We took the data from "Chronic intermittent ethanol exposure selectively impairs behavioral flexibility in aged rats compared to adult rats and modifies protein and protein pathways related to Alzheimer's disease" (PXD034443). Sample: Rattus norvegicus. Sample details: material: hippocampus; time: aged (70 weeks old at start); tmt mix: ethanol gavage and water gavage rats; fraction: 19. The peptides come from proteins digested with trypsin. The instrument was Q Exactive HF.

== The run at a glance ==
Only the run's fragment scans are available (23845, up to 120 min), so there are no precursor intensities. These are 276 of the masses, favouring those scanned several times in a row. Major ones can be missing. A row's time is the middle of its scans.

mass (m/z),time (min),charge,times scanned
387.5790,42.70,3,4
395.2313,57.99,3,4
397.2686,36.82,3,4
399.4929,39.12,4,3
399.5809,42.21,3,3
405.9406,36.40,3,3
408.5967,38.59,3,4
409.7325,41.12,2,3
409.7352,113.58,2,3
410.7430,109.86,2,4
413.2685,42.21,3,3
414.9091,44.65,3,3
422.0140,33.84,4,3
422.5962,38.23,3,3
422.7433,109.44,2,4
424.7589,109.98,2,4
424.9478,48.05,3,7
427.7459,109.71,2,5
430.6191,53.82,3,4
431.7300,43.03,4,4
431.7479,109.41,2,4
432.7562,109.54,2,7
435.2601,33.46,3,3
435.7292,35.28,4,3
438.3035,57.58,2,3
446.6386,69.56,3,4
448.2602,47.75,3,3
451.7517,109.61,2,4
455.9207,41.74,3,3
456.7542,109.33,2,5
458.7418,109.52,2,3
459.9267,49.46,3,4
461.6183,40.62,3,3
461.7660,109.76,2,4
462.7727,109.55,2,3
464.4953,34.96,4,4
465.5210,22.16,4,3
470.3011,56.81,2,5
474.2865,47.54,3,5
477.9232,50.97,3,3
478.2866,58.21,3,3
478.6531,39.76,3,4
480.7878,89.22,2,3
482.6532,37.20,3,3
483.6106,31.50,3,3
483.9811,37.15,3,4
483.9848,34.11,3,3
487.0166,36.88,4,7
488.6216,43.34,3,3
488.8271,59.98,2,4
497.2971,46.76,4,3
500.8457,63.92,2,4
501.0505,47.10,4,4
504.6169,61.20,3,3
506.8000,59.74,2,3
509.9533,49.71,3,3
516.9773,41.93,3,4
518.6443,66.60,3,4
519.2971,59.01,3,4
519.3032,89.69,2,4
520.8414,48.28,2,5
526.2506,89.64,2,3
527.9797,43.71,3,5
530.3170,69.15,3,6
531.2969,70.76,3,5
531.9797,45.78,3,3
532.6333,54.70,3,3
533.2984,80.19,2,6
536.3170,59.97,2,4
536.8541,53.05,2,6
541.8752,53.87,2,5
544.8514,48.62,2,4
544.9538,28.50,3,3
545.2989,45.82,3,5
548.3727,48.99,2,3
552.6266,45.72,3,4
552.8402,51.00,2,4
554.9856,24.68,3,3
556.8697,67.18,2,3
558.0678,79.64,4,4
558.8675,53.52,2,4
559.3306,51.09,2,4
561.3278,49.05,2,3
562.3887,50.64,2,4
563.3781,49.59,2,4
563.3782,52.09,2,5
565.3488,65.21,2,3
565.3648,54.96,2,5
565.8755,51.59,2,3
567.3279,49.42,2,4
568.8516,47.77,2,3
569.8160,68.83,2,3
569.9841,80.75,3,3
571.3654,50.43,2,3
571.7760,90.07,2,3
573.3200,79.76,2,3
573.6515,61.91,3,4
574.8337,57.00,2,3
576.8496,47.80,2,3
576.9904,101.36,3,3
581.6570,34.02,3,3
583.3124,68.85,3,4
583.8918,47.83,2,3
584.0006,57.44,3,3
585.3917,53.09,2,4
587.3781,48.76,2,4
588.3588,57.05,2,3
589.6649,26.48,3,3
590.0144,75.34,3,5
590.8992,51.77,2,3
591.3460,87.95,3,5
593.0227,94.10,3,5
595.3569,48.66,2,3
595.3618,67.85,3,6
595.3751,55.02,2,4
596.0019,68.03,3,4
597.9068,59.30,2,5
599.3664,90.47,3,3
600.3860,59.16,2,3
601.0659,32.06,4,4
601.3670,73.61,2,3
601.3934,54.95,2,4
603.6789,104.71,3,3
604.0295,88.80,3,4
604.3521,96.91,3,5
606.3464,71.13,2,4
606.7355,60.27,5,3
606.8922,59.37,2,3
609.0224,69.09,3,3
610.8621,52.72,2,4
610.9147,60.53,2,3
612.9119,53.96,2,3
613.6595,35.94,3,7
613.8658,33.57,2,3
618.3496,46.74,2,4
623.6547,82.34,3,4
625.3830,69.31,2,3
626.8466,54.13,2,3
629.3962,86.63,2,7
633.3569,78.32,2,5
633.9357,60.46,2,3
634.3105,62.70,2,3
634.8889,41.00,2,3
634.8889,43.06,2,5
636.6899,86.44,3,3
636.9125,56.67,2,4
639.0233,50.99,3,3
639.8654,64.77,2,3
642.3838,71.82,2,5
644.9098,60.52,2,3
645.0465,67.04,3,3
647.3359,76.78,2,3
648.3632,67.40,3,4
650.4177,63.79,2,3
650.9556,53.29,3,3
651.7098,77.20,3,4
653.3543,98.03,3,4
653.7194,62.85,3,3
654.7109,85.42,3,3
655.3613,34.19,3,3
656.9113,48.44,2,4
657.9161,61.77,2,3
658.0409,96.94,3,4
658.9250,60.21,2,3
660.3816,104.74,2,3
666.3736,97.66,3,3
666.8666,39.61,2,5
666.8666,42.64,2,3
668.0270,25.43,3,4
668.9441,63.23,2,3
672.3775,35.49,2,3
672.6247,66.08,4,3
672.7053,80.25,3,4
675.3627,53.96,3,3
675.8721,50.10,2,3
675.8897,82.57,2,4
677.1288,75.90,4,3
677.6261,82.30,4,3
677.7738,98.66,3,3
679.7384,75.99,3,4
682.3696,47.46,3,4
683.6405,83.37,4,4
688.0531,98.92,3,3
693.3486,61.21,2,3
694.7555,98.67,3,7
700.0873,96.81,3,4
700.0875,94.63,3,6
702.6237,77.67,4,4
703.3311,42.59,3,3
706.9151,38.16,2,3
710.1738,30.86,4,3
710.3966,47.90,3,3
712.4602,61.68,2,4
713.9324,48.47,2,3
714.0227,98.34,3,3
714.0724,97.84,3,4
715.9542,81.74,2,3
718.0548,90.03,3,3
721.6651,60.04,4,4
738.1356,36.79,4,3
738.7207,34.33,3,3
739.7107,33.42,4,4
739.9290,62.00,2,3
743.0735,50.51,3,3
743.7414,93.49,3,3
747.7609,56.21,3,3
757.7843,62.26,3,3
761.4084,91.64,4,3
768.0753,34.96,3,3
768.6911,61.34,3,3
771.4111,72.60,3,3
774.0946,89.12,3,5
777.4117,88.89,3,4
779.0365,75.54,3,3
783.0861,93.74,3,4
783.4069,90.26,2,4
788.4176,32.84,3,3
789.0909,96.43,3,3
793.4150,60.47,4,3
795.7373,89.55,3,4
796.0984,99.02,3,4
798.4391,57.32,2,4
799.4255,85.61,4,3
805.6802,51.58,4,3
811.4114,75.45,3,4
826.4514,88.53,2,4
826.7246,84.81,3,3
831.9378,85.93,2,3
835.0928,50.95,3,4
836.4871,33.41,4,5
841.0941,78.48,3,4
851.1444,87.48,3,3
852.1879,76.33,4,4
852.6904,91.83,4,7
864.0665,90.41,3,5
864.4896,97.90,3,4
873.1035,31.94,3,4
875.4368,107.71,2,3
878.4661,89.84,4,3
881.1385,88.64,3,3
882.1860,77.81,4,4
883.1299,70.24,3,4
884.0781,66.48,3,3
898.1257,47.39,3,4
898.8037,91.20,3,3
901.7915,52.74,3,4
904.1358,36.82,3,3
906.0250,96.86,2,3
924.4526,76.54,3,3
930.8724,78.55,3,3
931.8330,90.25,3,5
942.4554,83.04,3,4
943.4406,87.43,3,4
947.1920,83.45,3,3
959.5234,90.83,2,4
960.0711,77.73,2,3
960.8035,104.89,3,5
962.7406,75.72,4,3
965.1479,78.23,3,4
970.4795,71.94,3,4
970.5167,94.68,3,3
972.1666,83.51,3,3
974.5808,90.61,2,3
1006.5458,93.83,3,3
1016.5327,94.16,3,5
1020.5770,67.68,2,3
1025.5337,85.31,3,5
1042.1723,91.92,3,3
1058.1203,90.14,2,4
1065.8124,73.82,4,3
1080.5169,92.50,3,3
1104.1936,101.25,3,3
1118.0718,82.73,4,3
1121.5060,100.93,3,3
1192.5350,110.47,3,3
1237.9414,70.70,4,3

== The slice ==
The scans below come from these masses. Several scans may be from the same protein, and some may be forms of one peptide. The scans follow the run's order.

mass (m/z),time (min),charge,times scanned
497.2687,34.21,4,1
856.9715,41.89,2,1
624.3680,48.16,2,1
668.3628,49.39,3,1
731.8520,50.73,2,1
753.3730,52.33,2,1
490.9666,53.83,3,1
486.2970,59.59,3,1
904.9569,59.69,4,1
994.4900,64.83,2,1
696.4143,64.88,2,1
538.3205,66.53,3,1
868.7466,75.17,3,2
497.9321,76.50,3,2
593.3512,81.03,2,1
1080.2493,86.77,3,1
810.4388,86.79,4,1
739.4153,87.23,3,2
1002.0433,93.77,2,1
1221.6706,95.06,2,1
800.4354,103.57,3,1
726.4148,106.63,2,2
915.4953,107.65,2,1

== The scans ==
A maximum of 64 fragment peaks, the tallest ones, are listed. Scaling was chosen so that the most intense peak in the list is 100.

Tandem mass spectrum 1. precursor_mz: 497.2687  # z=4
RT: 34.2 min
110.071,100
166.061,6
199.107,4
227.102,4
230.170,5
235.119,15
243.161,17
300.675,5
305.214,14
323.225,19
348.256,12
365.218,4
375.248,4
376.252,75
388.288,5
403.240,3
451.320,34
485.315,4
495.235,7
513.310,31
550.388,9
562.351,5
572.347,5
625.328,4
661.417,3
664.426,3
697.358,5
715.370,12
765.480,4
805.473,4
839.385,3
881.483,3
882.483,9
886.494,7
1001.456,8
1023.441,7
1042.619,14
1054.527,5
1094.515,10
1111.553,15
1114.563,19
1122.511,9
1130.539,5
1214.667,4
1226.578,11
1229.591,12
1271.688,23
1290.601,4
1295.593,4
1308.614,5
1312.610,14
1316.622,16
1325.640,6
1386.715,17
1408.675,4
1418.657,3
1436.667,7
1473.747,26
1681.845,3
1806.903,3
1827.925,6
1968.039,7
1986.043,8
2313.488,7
Best hit: [TMTpro]-AHSDGGDGVVSQVK[TMTpro] plus a sodium ion in place of a proton (+21.982 Da), site not determined
Reliability: highly likely, 90%
Source protein: Contactin-1 (Cntn1, Q63198)
What each peak is:
451.320 y1
550.388 y2
765.480 y4
1214.667 y9
1271.688 y10
1386.715 y11
1473.747 y12
376.252 b1
513.310 b2
300.675 b3(2+)
715.370 b4
1023.441 b8
1122.511 b9
1308.614 b11
1436.667 b12
661.417 y3-NH3
697.358 b4-H2O
1290.601 b11-H2O
1418.657 b12-H2O
348.256 a1
485.315 a2
572.347 a3
1094.515 a9
1408.675 a12
1986.043 precursor
110.071 imm. H
305.214 intact tag

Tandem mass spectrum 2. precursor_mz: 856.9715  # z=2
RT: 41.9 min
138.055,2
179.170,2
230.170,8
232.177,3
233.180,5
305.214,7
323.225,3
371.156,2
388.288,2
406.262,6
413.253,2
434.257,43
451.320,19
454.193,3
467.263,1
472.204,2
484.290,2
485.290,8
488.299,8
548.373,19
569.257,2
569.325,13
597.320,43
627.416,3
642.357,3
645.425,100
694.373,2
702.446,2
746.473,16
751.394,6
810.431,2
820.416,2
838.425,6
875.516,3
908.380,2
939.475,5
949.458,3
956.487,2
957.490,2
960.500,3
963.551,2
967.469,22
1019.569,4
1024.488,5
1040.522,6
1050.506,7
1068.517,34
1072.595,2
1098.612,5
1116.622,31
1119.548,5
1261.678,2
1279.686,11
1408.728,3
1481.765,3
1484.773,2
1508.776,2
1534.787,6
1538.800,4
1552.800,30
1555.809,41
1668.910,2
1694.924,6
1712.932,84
Best hit: [TMTpro]-EYPGSETPPK[TMTpro]
Reliability: almost certain, 99%
Source protein: Glutamate receptor 4 (Gria4, P19493)
What each peak is:
451.320 y1
548.373 y2
645.425 y3
746.473 y4
875.516 y5
1019.569 y7
1116.622 y8
1279.686 y9
434.257 b1
597.320 b2
694.373 b3
751.394 b4
838.425 b5
967.469 b6
1068.517 b7
627.416 y3-H2O
1098.612 y8-H2O
1261.678 y9-H2O
820.416 b5-H2O
949.458 b6-H2O
1050.506 b7-H2O
406.262 a1
569.325 a2
810.431 a5
939.475 a6
1040.522 a7
1712.932 precursor
371.156 int PGSE
472.204 int PGSET
569.257 int PGSETP
305.214 intact tag

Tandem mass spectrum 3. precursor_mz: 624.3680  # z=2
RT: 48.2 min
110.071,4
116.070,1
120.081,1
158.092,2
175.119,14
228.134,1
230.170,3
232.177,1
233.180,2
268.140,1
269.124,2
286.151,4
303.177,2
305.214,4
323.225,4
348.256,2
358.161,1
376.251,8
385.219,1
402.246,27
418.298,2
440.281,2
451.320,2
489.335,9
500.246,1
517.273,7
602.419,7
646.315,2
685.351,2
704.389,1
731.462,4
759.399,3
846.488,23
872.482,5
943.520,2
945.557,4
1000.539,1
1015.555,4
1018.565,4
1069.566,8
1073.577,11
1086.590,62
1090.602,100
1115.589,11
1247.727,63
Best hit: [TMTpro]-AIIEDVQR
Reliability: almost certain, 99%
Source protein: Arf-GAP with SH3 domain, ANK repeat and PH domain-containing protein 1 (Asap1, Q1AAU6)
What each peak is:
175.119 y1
303.177 y2
402.246 y3
517.273 y4
646.315 y5
759.399 y6
872.482 y7
376.251 b1
489.335 b2
602.419 b3
731.462 b4
846.488 b5
945.557 b6
158.092 y1-NH3
286.151 y2-NH3
385.219 y3-NH3
500.246 y4-NH3
348.256 a1
1247.727 precursor
358.161 int IED
305.214 intact tag

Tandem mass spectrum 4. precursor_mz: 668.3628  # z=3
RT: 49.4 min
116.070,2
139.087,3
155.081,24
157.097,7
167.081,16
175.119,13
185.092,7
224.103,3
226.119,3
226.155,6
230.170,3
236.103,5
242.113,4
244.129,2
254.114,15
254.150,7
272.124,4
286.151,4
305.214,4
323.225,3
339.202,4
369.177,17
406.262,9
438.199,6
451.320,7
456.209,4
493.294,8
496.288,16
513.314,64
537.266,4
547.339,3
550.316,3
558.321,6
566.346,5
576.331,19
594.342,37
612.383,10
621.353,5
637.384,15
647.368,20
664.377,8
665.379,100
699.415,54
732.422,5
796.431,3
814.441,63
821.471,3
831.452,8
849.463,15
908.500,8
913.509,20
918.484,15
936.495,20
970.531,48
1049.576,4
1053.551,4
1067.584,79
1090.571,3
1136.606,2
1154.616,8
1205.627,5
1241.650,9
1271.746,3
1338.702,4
Best hit: [TMTpro]-TSTAPSSPGVDSVPLQR
Reliability: almost certain, 99%
Source protein: Catenin delta 2 (Ctnnd2, F1M787)
What each peak is:
175.119 y1
513.314 y4
612.383 y5
699.415 y6
814.441 y7
913.509 y8
970.531 y9
1067.584 y10
1154.616 y11
1241.650 y12
1338.702 y13
406.262 b1
493.294 b2
594.342 b3
665.379 b4
849.463 b6
936.495 b7
1090.571 b9
286.151 y2-NH3
496.288 y4-NH3
796.431 y7-H2O
1049.576 y10-H2O
1136.606 y11-H2O
576.331 b3-H2O
647.368 b4-H2O
831.452 b6-H2O
918.484 b7-H2O
566.346 a3
637.384 a4
821.471 a6
908.500 a7
155.081 int PG
157.097 int GV
167.081 int PS-H2O
185.092 int PS
224.103 int SPG-H2O
242.113 int SPG
254.114 int PSS-H2O
254.150 int PGV
272.124 int PSS
339.202 int PLQ
369.177 int PSSP
456.209 int PGVDS
305.214 intact tag

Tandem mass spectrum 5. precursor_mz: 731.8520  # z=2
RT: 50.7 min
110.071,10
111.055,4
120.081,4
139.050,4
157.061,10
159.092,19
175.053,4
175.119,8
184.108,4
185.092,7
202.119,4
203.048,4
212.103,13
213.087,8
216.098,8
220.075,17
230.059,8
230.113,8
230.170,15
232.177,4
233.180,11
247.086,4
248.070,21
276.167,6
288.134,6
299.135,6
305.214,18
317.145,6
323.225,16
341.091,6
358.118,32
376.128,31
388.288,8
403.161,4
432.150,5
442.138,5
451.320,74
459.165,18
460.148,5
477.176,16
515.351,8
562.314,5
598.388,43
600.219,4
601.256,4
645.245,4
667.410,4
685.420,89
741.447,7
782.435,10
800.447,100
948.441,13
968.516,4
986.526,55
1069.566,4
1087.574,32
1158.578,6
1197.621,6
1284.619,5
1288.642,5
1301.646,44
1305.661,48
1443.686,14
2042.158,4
Best hit: C[Carbamidomethyl]SQTWDSFK[TMTpro]
Reliability: almost certain, 99%
Source protein: Contactin associated protein 2 (Cntnap2, A0A8I6GH02)
What each peak is:
451.320 y1
598.388 y2
685.420 y3
800.447 y4
986.526 y5
1087.574 y6
248.070 b2
376.128 b3
477.176 b4
667.410 y3-H2O
782.435 y4-H2O
968.516 y5-H2O
1069.566 y6-H2O
1197.621 y7-H2O
230.059 b2-H2O
358.118 b3-H2O
459.165 b4-H2O
460.148 b4-NH3
645.245 b5-H2O
220.075 a2
202.119 int QT-CO
212.103 int QT-H2O
216.098 int SQ
230.113 int QT
288.134 int TW
299.135 int SQT-H2O
317.145 int SQT
403.161 int TWD
120.081 imm. F
159.092 imm. W
305.214 intact tag

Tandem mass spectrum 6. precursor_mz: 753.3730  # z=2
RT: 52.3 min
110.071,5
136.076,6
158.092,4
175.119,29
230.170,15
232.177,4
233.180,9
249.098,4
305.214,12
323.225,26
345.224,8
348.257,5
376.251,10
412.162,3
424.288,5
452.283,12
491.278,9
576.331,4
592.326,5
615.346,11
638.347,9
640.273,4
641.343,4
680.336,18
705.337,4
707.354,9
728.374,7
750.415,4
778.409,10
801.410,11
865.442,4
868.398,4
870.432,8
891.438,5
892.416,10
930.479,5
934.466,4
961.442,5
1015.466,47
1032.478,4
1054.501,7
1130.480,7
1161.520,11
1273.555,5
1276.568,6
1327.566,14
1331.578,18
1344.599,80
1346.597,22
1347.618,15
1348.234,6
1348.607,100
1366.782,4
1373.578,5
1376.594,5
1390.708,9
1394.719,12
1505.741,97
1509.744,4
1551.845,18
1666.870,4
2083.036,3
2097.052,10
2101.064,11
Best hit: [TMTpro]-ADFYC[Carbamidomethyl]AEVAR
Reliability: almost certain, 99%
Source protein: Coiled-coil domain containing 97 (Ccdc97, D4A4L2)
What each peak is:
175.119 y1
345.224 y3
705.337 y6
868.398 y7
1015.466 y8
376.251 b1
491.278 b2
638.347 b3
801.410 b4
961.442 b5
1032.478 b6
1161.520 b7
158.092 y1-NH3
348.257 a1
1505.741 precursor
136.076 imm. Y
305.214 intact tag

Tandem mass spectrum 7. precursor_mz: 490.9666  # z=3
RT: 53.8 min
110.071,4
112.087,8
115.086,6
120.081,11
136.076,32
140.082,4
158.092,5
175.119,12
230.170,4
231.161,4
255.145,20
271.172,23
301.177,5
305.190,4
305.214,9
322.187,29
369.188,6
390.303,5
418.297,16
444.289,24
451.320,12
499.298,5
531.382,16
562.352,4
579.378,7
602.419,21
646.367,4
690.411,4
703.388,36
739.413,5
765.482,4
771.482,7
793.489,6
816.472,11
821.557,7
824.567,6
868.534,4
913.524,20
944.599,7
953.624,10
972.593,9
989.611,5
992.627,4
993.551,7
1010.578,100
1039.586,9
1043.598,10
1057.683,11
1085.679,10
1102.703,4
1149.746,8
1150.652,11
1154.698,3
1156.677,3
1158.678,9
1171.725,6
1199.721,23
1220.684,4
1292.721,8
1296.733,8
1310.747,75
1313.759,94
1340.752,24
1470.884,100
Best hit: [TMTpro]-RPPLGFLNPR
Reliability: almost certain, 99%
Source protein: Tripeptidyl-peptidase 1 (Tpp1, Q9EQV6)
What each peak is:
175.119 y1
499.298 y4
646.367 y5
703.388 y6
816.472 y7
913.524 y8
1010.578 y9
231.161 b1(2+)
972.593 b6
1085.679 b7
1199.721 b8
158.092 y1-NH3
255.145 y2-NH3
369.188 y3-NH3
993.551 y9-NH3
271.172 b2-NH3(2+)
944.599 a6
1057.683 a7
1171.725 a8
1470.884 precursor
112.087 imm. R-NH3
120.081 imm. F
305.214 intact tag

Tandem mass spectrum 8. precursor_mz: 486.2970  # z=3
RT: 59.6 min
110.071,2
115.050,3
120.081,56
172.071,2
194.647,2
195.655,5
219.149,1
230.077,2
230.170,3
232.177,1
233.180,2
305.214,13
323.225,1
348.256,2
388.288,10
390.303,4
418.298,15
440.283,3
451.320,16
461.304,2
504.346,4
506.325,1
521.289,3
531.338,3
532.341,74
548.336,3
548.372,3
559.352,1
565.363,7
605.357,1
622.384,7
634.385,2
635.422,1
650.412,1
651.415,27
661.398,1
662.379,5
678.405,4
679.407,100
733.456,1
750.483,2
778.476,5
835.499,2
Best hit: [TMTpro]-INFVGGNK[TMTpro]
Reliability: almost certain, 99%
Source protein: Zinc finger RNA-binding protein (Zfr, A0A8L2RAI7)
What each peak is:
451.320 y1
565.363 y2
622.384 y3
418.298 b1
532.341 b2
679.407 b3
778.476 b4
835.499 b5
548.336 y2-NH3
605.357 y3-NH3
661.398 b3-H2O
662.379 b3-NH3
390.303 a1
504.346 a2
651.415 a3
750.483 a4
115.050 int GG
172.071 int GN
120.081 imm. F
305.214 intact tag

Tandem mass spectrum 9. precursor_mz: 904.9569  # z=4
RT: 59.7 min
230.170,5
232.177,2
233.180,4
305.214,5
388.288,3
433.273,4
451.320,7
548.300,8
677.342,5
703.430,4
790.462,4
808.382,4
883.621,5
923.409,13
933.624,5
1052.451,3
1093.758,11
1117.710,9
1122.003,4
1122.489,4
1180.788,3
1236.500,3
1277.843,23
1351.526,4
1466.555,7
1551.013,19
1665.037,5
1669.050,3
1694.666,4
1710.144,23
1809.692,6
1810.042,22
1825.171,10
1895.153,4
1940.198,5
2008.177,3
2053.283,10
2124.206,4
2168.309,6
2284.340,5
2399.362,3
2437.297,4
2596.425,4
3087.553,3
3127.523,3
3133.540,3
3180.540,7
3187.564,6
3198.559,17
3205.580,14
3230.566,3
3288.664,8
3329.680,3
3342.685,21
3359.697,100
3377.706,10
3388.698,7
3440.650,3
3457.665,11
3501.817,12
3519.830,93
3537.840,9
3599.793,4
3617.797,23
Best hit: [TMTpro]-QDEMDES[Phospho]DDDLDDK[TMTpro]PSPIK[TMTpro]K[TMTpro]
Reliability: highly likely, 95%
Source protein: Arf-GAP with SH3 domain, ANK repeat and PH domain-containing protein 1 (Asap1, Q1AAU6)
What each peak is:
451.320 y1
883.621 y2
1093.758 y4
1180.788 y5
1277.843 y6
1710.144 y7
1825.171 y8
1940.198 y9
2053.283 y10
2168.309 y11
433.273 b1
548.300 b2
677.342 b3
808.382 b4
923.409 b5
1052.451 b6
2596.425 y15-H3PO4
1236.500 b8-H3PO4
1351.526 b9-H3PO4
1466.555 b10-H3PO4
1694.666 b12-H3PO4
1809.692 b13-H3PO4
305.214 intact tag

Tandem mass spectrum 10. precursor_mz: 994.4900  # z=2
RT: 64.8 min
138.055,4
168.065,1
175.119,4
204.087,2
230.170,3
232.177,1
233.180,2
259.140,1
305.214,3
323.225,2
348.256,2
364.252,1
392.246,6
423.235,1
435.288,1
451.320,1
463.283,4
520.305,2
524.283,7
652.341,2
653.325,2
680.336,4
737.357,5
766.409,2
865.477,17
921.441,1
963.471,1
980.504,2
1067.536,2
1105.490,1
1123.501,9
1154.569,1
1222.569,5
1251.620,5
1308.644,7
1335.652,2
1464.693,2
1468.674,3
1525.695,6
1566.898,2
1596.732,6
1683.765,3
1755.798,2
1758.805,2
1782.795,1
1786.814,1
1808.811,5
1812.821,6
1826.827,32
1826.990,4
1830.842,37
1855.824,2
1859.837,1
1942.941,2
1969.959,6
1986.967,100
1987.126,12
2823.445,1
Best hit: [TMTpro]-SAGC[Carbamidomethyl]GPSSDVIETFTR
Reliability: almost certain, 99%
Source protein: Contactin-1 (Cntn1, Q63198)
What each peak is:
175.119 y1
423.235 y3
524.283 y4
653.325 y5
766.409 y6
865.477 y7
980.504 y8
1067.536 y9
1154.569 y10
1251.620 y11
1308.644 y12
1468.674 y13
1525.695 y14
1596.732 y15
392.246 b1
463.283 b2
520.305 b3
680.336 b4
737.357 b5
921.441 b7
1123.501 b9
1222.569 b10
1335.652 b11
1464.693 b12
259.140 y2-NH3
963.471 y8-NH3
1105.490 b9-H2O
364.252 a1
435.288 a2
652.341 a4
305.214 intact tag

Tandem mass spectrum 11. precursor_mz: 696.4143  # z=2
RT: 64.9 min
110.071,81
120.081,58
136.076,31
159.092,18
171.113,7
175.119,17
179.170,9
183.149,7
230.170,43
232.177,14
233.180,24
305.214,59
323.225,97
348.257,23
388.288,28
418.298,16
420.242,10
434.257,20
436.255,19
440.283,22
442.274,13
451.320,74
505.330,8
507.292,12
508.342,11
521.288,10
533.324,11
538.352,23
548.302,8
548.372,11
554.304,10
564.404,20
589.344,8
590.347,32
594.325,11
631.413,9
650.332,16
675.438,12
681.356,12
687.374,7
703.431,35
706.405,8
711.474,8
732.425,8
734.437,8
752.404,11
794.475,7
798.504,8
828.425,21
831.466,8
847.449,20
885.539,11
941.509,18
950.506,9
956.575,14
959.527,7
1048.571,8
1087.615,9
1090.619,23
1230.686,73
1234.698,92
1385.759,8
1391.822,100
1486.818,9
Best hit: [TMTpro]-MASSFLK[TMTpro]
Reliability: almost certain, 99%
Source protein: Carboxylesterase 1C (Ces1c, P10959)
What each peak is:
451.320 y1
564.404 y2
711.474 y3
798.504 y4
885.539 y5
956.575 y6
436.255 b1
507.292 b2
594.325 b3
681.356 b4
828.425 b5
941.509 b6
1391.822 precursor
120.081 imm. F
305.214 intact tag

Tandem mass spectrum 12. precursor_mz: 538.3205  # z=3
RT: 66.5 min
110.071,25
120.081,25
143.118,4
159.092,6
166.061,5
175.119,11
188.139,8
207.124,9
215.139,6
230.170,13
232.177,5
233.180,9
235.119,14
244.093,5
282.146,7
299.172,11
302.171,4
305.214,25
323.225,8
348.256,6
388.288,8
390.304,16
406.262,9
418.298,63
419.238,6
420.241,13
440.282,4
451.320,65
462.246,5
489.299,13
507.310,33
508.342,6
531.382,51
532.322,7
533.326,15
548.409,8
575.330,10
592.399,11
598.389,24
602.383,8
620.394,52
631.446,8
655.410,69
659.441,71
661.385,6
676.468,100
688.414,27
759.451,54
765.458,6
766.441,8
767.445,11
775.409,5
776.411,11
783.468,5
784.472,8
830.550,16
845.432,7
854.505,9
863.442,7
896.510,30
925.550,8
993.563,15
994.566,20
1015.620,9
Best hit: [TMTpro]-TTIPHALLTWR
Reliability: almost certain, 99%
Source protein: Brefeldin A-inhibited guanine nucleotide-exchange protein 1 (Arfgef1, D4A631)
What each peak is:
175.119 y1
462.246 y3
575.330 y4
688.414 y5
759.451 y6
896.510 y7
993.563 y8
406.262 b1
507.310 b2
620.394 b3
854.505 b5
925.550 b6
489.299 b2-H2O
602.383 b3-H2O
592.399 a3
532.322 precursor-H2O(3+)
419.238 int IPHA
110.071 imm. H
159.092 imm. W
305.214 intact tag

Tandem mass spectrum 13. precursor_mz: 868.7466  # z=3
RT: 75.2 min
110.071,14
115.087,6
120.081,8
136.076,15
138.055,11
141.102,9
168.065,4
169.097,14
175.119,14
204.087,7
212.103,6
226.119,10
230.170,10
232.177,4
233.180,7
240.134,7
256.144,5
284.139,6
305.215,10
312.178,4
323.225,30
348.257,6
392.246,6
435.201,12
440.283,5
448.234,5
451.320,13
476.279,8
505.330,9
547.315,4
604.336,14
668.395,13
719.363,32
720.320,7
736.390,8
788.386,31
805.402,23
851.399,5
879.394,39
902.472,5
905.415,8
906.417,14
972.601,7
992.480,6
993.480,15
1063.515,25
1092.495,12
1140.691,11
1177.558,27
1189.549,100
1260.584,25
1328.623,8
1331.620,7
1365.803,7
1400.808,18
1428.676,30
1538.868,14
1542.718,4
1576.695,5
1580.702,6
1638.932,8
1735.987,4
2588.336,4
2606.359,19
Best hit: [TMTpro]-GNAGDC[Carbamidomethyl]LANPAAPWGQGIDMER
Reliability: almost certain, 99%
Source protein: Glutamate receptor 4 (Gria4, P19493)
What each peak is:
175.119 y1
435.201 y3
905.415 y8
476.279 b2
547.315 b3
604.336 b4
719.363 b5
879.394 b6
992.480 b7
1063.515 b8
1177.558 b9
1328.623 b11-NH3
851.399 a6
240.134 int PAA
305.215 intact tag

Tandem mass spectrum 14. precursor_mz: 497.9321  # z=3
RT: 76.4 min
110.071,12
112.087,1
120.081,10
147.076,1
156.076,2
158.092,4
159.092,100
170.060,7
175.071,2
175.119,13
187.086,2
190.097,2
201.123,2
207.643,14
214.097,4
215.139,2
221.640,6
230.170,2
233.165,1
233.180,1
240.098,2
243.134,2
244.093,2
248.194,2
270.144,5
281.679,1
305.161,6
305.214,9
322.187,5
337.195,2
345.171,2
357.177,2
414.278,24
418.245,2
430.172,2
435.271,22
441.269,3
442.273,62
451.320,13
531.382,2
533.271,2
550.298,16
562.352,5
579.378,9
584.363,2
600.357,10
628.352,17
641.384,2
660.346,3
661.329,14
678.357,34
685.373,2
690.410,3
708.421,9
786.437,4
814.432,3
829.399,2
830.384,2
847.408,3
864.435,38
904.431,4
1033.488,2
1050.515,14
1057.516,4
Best hit: [TMTpro]-HWWQDLFR
Reliability: almost certain, 99%
Source protein: Brefeldin A-inhibited guanine nucleotide-exchange protein 1 (Arfgef1, D4A631) (or a close relative)
What each peak is:
175.119 y1
322.187 y2
435.271 y3
550.298 y4
678.357 y5
864.435 y6
1050.515 y7
442.273 b1
221.640 b1(2+)
628.352 b2
814.432 b3
1057.516 b5
158.092 y1-NH3
305.161 y2-NH3
418.245 y3-NH3
533.271 y4-NH3
660.346 y5-H2O
661.329 y5-NH3
847.408 y6-NH3
1033.488 y7-NH3
414.278 a1
600.357 a2
786.437 a3
244.093 int QD
357.177 int QDL
430.172 int WQD
110.071 imm. H
112.087 imm. R-NH3
120.081 imm. F
159.092 imm. W
305.214 intact tag

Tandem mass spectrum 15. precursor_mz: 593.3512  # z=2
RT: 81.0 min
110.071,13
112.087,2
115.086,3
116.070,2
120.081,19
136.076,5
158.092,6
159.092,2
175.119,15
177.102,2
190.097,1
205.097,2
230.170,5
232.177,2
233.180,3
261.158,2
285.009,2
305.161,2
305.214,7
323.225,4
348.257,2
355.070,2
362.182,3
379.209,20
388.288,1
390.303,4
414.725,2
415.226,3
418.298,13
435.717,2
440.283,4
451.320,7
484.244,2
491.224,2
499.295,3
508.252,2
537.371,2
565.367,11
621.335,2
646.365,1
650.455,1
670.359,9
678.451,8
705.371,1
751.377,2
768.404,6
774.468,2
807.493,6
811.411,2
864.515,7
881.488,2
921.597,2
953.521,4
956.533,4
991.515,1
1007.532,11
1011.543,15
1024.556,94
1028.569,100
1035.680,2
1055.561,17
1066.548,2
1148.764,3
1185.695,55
Best hit: [TMTpro]-LFLEGFR
Reliability: almost certain, 99%
Source protein: Brefeldin A-inhibited guanine nucleotide-exchange protein 1 (Arfgef1, D4A631)
What each peak is:
175.119 y1
379.209 y3
508.252 y4
621.335 y5
768.404 y6
418.298 b1
565.367 b2
678.451 b3
807.493 b4
864.515 b5
158.092 y1-NH3
305.161 y2-NH3
362.182 y3-NH3
491.224 y4-NH3
751.377 y6-NH3
390.303 a1
537.371 a2
650.455 a3
1185.695 precursor
112.087 imm. R-NH3
120.081 imm. F
305.214 intact tag

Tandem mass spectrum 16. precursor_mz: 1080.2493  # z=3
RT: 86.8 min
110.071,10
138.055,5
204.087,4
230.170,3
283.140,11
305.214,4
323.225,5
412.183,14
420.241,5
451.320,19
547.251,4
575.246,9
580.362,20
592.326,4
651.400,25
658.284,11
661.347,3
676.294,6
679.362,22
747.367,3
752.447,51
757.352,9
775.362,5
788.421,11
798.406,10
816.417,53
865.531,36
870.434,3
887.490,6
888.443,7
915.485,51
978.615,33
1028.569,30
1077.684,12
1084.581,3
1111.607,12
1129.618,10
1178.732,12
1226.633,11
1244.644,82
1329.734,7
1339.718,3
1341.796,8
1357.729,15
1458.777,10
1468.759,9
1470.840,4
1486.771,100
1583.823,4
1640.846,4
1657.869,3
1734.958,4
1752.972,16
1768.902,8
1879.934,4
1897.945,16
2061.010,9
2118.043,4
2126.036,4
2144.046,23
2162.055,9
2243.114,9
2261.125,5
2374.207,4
Best hit: [TMTpro]-DATSHVLTDLEPGQEYTVLLTAEK[TMTpro]
Reliability: almost certain, 99%
Source protein: Tenascin (Tnc, A0A8I6ARC1)
What each peak is:
451.320 y1
580.362 y2
651.400 y3
752.447 y4
865.531 y5
978.615 y6
1077.684 y7
1178.732 y8
1341.796 y9
1470.840 y10
1752.972 y13
420.241 b1
592.326 b3
679.362 b4
816.417 b5
915.485 b6
1028.569 b7
1129.618 b8
1244.644 b9
1357.729 b10
1486.771 b11
1583.823 b12
1640.846 b13
1768.902 b14
1897.945 b15
2061.010 b16
2162.055 b17
2261.125 b18
2374.207 b19
1734.958 y13-H2O
661.347 b4-H2O
798.406 b5-H2O
1111.607 b8-H2O
1226.633 b9-H2O
1339.718 b10-H2O
1468.759 b11-H2O
1879.934 b15-H2O
2144.046 b17-H2O
2243.114 b18-H2O
788.421 a5
887.490 a6
1329.734 a10
1458.777 a11
283.140 int PGQ
412.183 int EPGQ
575.246 int PGQEY
676.294 int PGQEYT
110.071 imm. H
305.214 intact tag

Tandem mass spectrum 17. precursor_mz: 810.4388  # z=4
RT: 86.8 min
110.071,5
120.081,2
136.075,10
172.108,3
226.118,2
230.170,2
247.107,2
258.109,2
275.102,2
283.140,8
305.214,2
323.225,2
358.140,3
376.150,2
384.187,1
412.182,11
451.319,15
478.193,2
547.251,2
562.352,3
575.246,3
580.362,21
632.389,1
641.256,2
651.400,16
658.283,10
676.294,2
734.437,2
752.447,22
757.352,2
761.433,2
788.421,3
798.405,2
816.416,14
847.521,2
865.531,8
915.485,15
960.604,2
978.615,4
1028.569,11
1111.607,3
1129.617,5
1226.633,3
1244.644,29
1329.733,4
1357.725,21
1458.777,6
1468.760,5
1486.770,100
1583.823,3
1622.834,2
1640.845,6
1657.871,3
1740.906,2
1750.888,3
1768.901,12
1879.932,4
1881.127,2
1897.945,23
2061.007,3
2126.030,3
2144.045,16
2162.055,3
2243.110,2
The same neutral mass as scan 16, in a different charge state and at about the same time. The peaks in common include that scan's b16, b17, y1, y2, y3, y4, y5 and y6.
Best hit: [TMTpro]-DATSHVLTDLEPGQEYTVLLTAEK[TMTpro]
Reliability: almost certain, 99%
Source protein: Tenascin (Tnc, A0A8I6ARC1)
What each peak is:
451.319 y1
580.362 y2
651.400 y3
752.447 y4
865.531 y5
978.615 y6
816.416 b5
915.485 b6
1028.569 b7
1129.617 b8
1244.644 b9
1357.725 b10
1486.770 b11
1583.823 b12
1640.845 b13
1768.901 b14
1897.945 b15
2061.007 b16
2162.055 b17
562.352 y2-H2O
734.437 y4-H2O
847.521 y5-H2O
960.604 y6-H2O
798.405 b5-H2O
1111.607 b8-H2O
1226.633 b9-H2O
1468.760 b11-H2O
1622.834 b13-H2O
1750.888 b14-H2O
1879.932 b15-H2O
2144.045 b17-H2O
2243.110 b18-H2O
788.421 a5
1329.733 a10
1458.777 a11
1740.906 a14
258.109 int QE
283.140 int PGQ
412.182 int EPGQ
478.193 int GQEY
575.246 int PGQEY
676.294 int PGQEYT
110.071 imm. H
136.075 imm. Y
305.214 intact tag

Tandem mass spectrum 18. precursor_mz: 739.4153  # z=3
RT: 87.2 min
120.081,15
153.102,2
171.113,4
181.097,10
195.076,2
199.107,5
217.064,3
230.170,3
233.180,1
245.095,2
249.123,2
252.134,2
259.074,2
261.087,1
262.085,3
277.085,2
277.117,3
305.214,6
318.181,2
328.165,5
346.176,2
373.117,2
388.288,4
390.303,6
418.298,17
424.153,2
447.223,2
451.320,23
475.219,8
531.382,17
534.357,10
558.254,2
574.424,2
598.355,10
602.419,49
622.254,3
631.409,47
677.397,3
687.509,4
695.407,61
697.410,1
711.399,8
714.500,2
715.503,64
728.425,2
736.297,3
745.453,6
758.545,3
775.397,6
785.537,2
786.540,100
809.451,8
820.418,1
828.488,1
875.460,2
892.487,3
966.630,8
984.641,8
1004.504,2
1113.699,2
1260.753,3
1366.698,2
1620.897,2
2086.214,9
Best hit: [TMTpro]-ILALAPTFEM[Oxidation]NPM[Oxidation]K[TMTpro]
Reliability: almost certain, 99%
Source protein: Contactin-1 (Cntn1, Q63198)
What each peak is:
451.320 y1
598.355 y2
695.407 y3
809.451 y4
418.298 b1
531.382 b2
602.419 b3
715.503 b4
786.540 b5
984.641 b7
1260.753 b9
534.357 y2-CH4SO
631.409 y3-CH4SO
677.397 y3-H2O
745.453 y4-CH4SO
892.487 y5-CH4SO
1366.698 y9-CH4SO
966.630 b7-H2O
1113.699 b8-H2O
390.303 a1
574.424 a3
687.509 a4
758.545 a5
171.113 int PT-CO
181.097 int PT-H2O
199.107 int PT
245.095 int PM[Oxidation]
249.123 int TF
259.074 int EM[Oxidation]-H2O
262.085 int M[Oxidation]N
277.085 int EM[Oxidation]
277.117 int FE
328.165 int PTF-H2O
346.176 int PTF
424.153 int FEM[Oxidation]
475.219 int PTFE
622.254 int PTFEM[Oxidation]
736.297 int PTFEM[Oxidation]N
120.081 imm. F
305.214 intact tag

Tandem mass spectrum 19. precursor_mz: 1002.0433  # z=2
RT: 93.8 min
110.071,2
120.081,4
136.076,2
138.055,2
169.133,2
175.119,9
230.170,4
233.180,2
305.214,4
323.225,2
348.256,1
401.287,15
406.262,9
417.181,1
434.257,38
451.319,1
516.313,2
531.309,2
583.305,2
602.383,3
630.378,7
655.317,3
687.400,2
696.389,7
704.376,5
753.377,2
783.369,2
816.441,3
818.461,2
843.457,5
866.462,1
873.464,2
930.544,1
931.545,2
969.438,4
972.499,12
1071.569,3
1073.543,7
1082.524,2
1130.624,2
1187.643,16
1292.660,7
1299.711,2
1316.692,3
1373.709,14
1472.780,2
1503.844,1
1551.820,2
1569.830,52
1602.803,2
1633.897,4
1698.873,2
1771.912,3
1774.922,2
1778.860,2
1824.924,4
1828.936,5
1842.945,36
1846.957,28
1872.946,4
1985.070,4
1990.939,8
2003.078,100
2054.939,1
Best hit: [TMTpro]-EPVGEGEALLGMDLLR
Reliability: almost certain, 99%
Source protein: Secernin-2 (Scrn2, Q6AYR8)
What each peak is:
175.119 y1
401.287 y3
516.313 y4
704.376 y6
930.544 y8
1130.624 y10
1187.643 y11
1316.692 y12
1373.709 y13
1472.780 y14
1569.830 y15
434.257 b1
531.309 b2
630.378 b3
687.400 b4
816.441 b5
873.464 b6
1073.543 b8
1299.711 b10
1602.803 b13
1551.820 y15-H2O
406.262 a1
602.383 a3
2003.078 precursor
417.181 int LGMD
305.214 intact tag
931.545 y8 M+1

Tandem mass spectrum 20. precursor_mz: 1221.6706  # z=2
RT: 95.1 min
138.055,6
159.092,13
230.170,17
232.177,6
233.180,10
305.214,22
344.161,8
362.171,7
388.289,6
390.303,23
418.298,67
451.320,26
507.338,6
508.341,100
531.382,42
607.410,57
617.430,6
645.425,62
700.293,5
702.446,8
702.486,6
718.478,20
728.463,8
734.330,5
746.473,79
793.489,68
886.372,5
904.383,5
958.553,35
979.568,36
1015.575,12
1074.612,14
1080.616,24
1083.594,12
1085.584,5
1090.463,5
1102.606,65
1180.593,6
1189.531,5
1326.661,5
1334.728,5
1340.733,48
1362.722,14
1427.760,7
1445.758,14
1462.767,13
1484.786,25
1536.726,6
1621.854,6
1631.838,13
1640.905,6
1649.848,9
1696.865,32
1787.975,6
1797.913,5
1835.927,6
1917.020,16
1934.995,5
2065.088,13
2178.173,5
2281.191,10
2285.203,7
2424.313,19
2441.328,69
Best hit: [TMTpro]-LLNTPDGSPYTWWVGK[TMTpro]
Reliability: almost certain, 99%
Source protein: Contactin associated protein 2 (Cntnap2, A0A8I6GH02)
What each peak is:
451.320 y1
508.341 y2
607.410 y3
793.489 y4
979.568 y5
1080.616 y6
1340.733 y8
1427.760 y9
1484.786 y10
1696.865 y12
1797.913 y13
418.298 b1
531.382 b2
645.425 b3
746.473 b4
958.553 b6
1015.575 b7
1102.606 b8
1362.722 b10
1649.848 b12
1835.927 b13
1934.995 b14
728.463 b4-H2O
1085.584 b8-NH3
1445.758 b11-H2O
1631.838 b12-H2O
390.303 a1
617.430 a3
718.478 a4
1074.612 a8
1334.728 a10
1621.854 a12
344.161 int PYT-H2O
362.171 int PYT
734.330 int PYTWW
159.092 imm. W
305.214 intact tag

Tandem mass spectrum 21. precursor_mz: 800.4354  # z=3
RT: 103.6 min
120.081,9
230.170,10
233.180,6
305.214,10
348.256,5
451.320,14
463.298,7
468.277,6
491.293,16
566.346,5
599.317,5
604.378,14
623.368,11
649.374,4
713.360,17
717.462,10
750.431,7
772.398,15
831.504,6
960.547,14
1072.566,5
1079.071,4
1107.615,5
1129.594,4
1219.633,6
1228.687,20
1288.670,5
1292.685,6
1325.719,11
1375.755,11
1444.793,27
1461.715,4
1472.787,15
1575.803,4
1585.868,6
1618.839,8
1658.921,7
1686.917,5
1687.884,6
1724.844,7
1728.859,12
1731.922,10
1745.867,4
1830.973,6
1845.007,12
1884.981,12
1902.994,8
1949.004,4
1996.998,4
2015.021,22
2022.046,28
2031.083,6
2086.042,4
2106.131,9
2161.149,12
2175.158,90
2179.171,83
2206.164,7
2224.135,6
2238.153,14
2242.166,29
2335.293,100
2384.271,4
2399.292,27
Best hit: none found

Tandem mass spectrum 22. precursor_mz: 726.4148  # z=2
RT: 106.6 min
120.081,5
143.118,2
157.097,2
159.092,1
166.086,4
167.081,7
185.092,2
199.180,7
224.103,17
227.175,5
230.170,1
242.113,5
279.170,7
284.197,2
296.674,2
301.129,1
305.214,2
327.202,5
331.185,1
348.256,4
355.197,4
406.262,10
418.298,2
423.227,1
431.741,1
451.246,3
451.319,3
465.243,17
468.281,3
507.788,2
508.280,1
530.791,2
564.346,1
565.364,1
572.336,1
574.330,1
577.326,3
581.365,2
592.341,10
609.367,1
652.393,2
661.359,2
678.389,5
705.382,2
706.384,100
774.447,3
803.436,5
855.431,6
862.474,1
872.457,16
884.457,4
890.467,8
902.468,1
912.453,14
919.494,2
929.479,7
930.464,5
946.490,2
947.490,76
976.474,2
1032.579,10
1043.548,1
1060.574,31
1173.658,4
Best hit: [TMTpro]-TWNPSGLLLF
Reliability: almost certain, 99%
Source protein: Contactin associated protein 2 (Cntnap2, A0A8I6GH02)
What each peak is:
166.086 y1
279.170 y2
406.262 b1
592.341 b2
706.384 b3
803.436 b4
890.467 b5
947.490 b6
1060.574 b7
1173.658 b8
574.330 b2-H2O
872.457 b5-H2O
929.479 b6-H2O
930.464 b6-NH3
1043.548 b7-NH3
564.346 a2
678.389 a3
862.474 a5
919.494 a6
1032.579 a7
157.097 int PS-CO
167.081 int PS-H2O
185.092 int PS
199.180 int LL-CO
224.103 int PSG-H2O
227.175 int LL
242.113 int PSG
284.197 int GLL
301.129 int WN
355.197 int PSGL
468.281 int PSGLL
581.365 int PSGLLL
120.081 imm. F
159.092 imm. W
305.214 intact tag

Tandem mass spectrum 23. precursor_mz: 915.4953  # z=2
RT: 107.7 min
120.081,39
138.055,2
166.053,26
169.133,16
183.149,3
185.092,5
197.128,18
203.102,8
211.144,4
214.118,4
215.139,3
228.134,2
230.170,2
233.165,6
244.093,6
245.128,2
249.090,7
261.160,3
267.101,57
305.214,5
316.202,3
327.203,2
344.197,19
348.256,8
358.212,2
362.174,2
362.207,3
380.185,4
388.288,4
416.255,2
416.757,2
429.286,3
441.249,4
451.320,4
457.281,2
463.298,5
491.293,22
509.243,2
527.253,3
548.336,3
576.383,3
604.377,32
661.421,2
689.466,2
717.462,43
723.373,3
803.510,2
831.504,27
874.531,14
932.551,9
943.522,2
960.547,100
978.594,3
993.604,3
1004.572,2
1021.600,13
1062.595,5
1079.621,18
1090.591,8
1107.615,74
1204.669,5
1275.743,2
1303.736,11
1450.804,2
Best hit: [TMTpro]-WLLNEFPVFITM[Oxidation]
Reliability: almost certain, 99%
Source protein: Contactin-1 (Cntn1, Q63198)
What each peak is:
166.053 y1
267.101 y2
380.185 y3
527.253 y4
723.373 y6
491.293 b1
604.377 b2
717.462 b3
831.504 b4
960.547 b5
1107.615 b6
1204.669 b7
1303.736 b8
1450.804 b9
203.102 y2-CH4SO
249.090 y2-H2O
362.174 y3-H2O
509.243 y4-H2O
943.522 b5-NH3
1090.591 b6-NH3
463.298 a1
576.383 a2
689.466 a3
803.510 a4
932.551 a5
1079.621 a6
1275.743 a8
169.133 int PV-CO
197.128 int PV
215.139 int IT
228.134 int LN
233.165 int FI-CO
244.093 int NE
245.128 int FP
261.160 int FI
344.197 int FPV
362.207 int FIT
457.281 int PVFI
120.081 imm. F
305.214 intact tag

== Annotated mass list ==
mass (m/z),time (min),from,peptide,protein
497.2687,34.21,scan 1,"[TMTpro]-AHSDGGDGVVSQVK[TMTpro], carrying a sodium ion in place of a proton (+21.982 Da) at an undetermined site",Cntn1
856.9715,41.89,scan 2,[TMTpro]-EYPGSETPPK[TMTpro],Gria4
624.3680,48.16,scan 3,[TMTpro]-AIIEDVQR,Asap1
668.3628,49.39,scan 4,[TMTpro]-TSTAPSSPGVDSVPLQR,Ctnnd2
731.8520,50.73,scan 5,C[Carbamidomethyl]SQTWDSFK[TMTpro],Cntnap2
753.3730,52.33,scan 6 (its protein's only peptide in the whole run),[TMTpro]-ADFYC[Carbamidomethyl]AEVAR,Ccdc97 (rests on one peptide)
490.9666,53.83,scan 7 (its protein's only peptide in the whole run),[TMTpro]-RPPLGFLNPR,Tpp1 (rests on one peptide)
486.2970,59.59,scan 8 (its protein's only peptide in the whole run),[TMTpro]-INFVGGNK[TMTpro],Zfr (rests on one peptide)
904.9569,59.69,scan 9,[TMTpro]-QDEMDES[Phospho]DDDLDDK[TMTpro]PSPIK[TMTpro]K[TMTpro],Asap1
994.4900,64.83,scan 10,[TMTpro]-SAGC[Carbamidomethyl]GPSSDVIETFTR,Cntn1
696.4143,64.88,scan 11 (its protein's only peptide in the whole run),[TMTpro]-MASSFLK[TMTpro],Ces1c (rests on one peptide)
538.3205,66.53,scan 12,[TMTpro]-TTIPHALLTWR,Arfgef1
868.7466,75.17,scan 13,[TMTpro]-GNAGDC[Carbamidomethyl]LANPAAPWGQGIDMER,Gria4
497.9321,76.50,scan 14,[TMTpro]-HWWQDLFR,Arfgef1 (or a close relative)
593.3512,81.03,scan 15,[TMTpro]-LFLEGFR,Arfgef1
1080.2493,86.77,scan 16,[TMTpro]-DATSHVLTDLEPGQEYTVLLTAEK[TMTpro],Tnc
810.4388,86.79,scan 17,[TMTpro]-DATSHVLTDLEPGQEYTVLLTAEK[TMTpro],Tnc
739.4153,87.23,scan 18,[TMTpro]-ILALAPTFEM[Oxidation]NPM[Oxidation]K[TMTpro],Cntn1
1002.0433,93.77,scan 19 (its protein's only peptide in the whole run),[TMTpro]-EPVGEGEALLGMDLLR,Scrn2 (rests on one peptide)
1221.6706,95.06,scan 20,[TMTpro]-LLNTPDGSPYTWWVGK[TMTpro],Cntnap2
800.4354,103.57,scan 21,unlabelled,-
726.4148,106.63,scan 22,[TMTpro]-TWNPSGLLLF,Cntnap2
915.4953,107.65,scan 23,[TMTpro]-WLLNEFPVFITM[Oxidation],Cntn1

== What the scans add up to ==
- Scans 1, 10, 18 and 23: 4 peptides of Contactin-1 (Cntn1, Q63198). These scans cover residues 172-183, 408-421, 888-903 and 980-993 of its 1021 residues.
- Scans 2 and 13: 2 peptides of Glutamate receptor 4 (Gria4, P19493). These scans cover residues 286-295 and 326-347 of its 902 residues.
- Scans 3 and 9: 2 peptides of Arf-GAP with SH3 domain, ANK repeat and PH domain-containing protein 1 (Asap1, Q1AAU6). These scans cover residues 452-459 and 723-742 of its 1144 residues.
- Scans 5, 20 and 22: 3 peptides of Contactin associated protein 2 (Cntnap2, A0A8I6GH02). These scans cover residues 403-412, 569-577 and 695-710 of its 1332 residues.
- Scans 12, 14 and 15: 3 peptides of Brefeldin A-inhibited guanine nucleotide-exchange protein 1 (Arfgef1, D4A631). These scans cover residues 780-786, 1419-1426 and 1530-1540 of its 1846 residues. 1 of the peptides could also come from a close relative.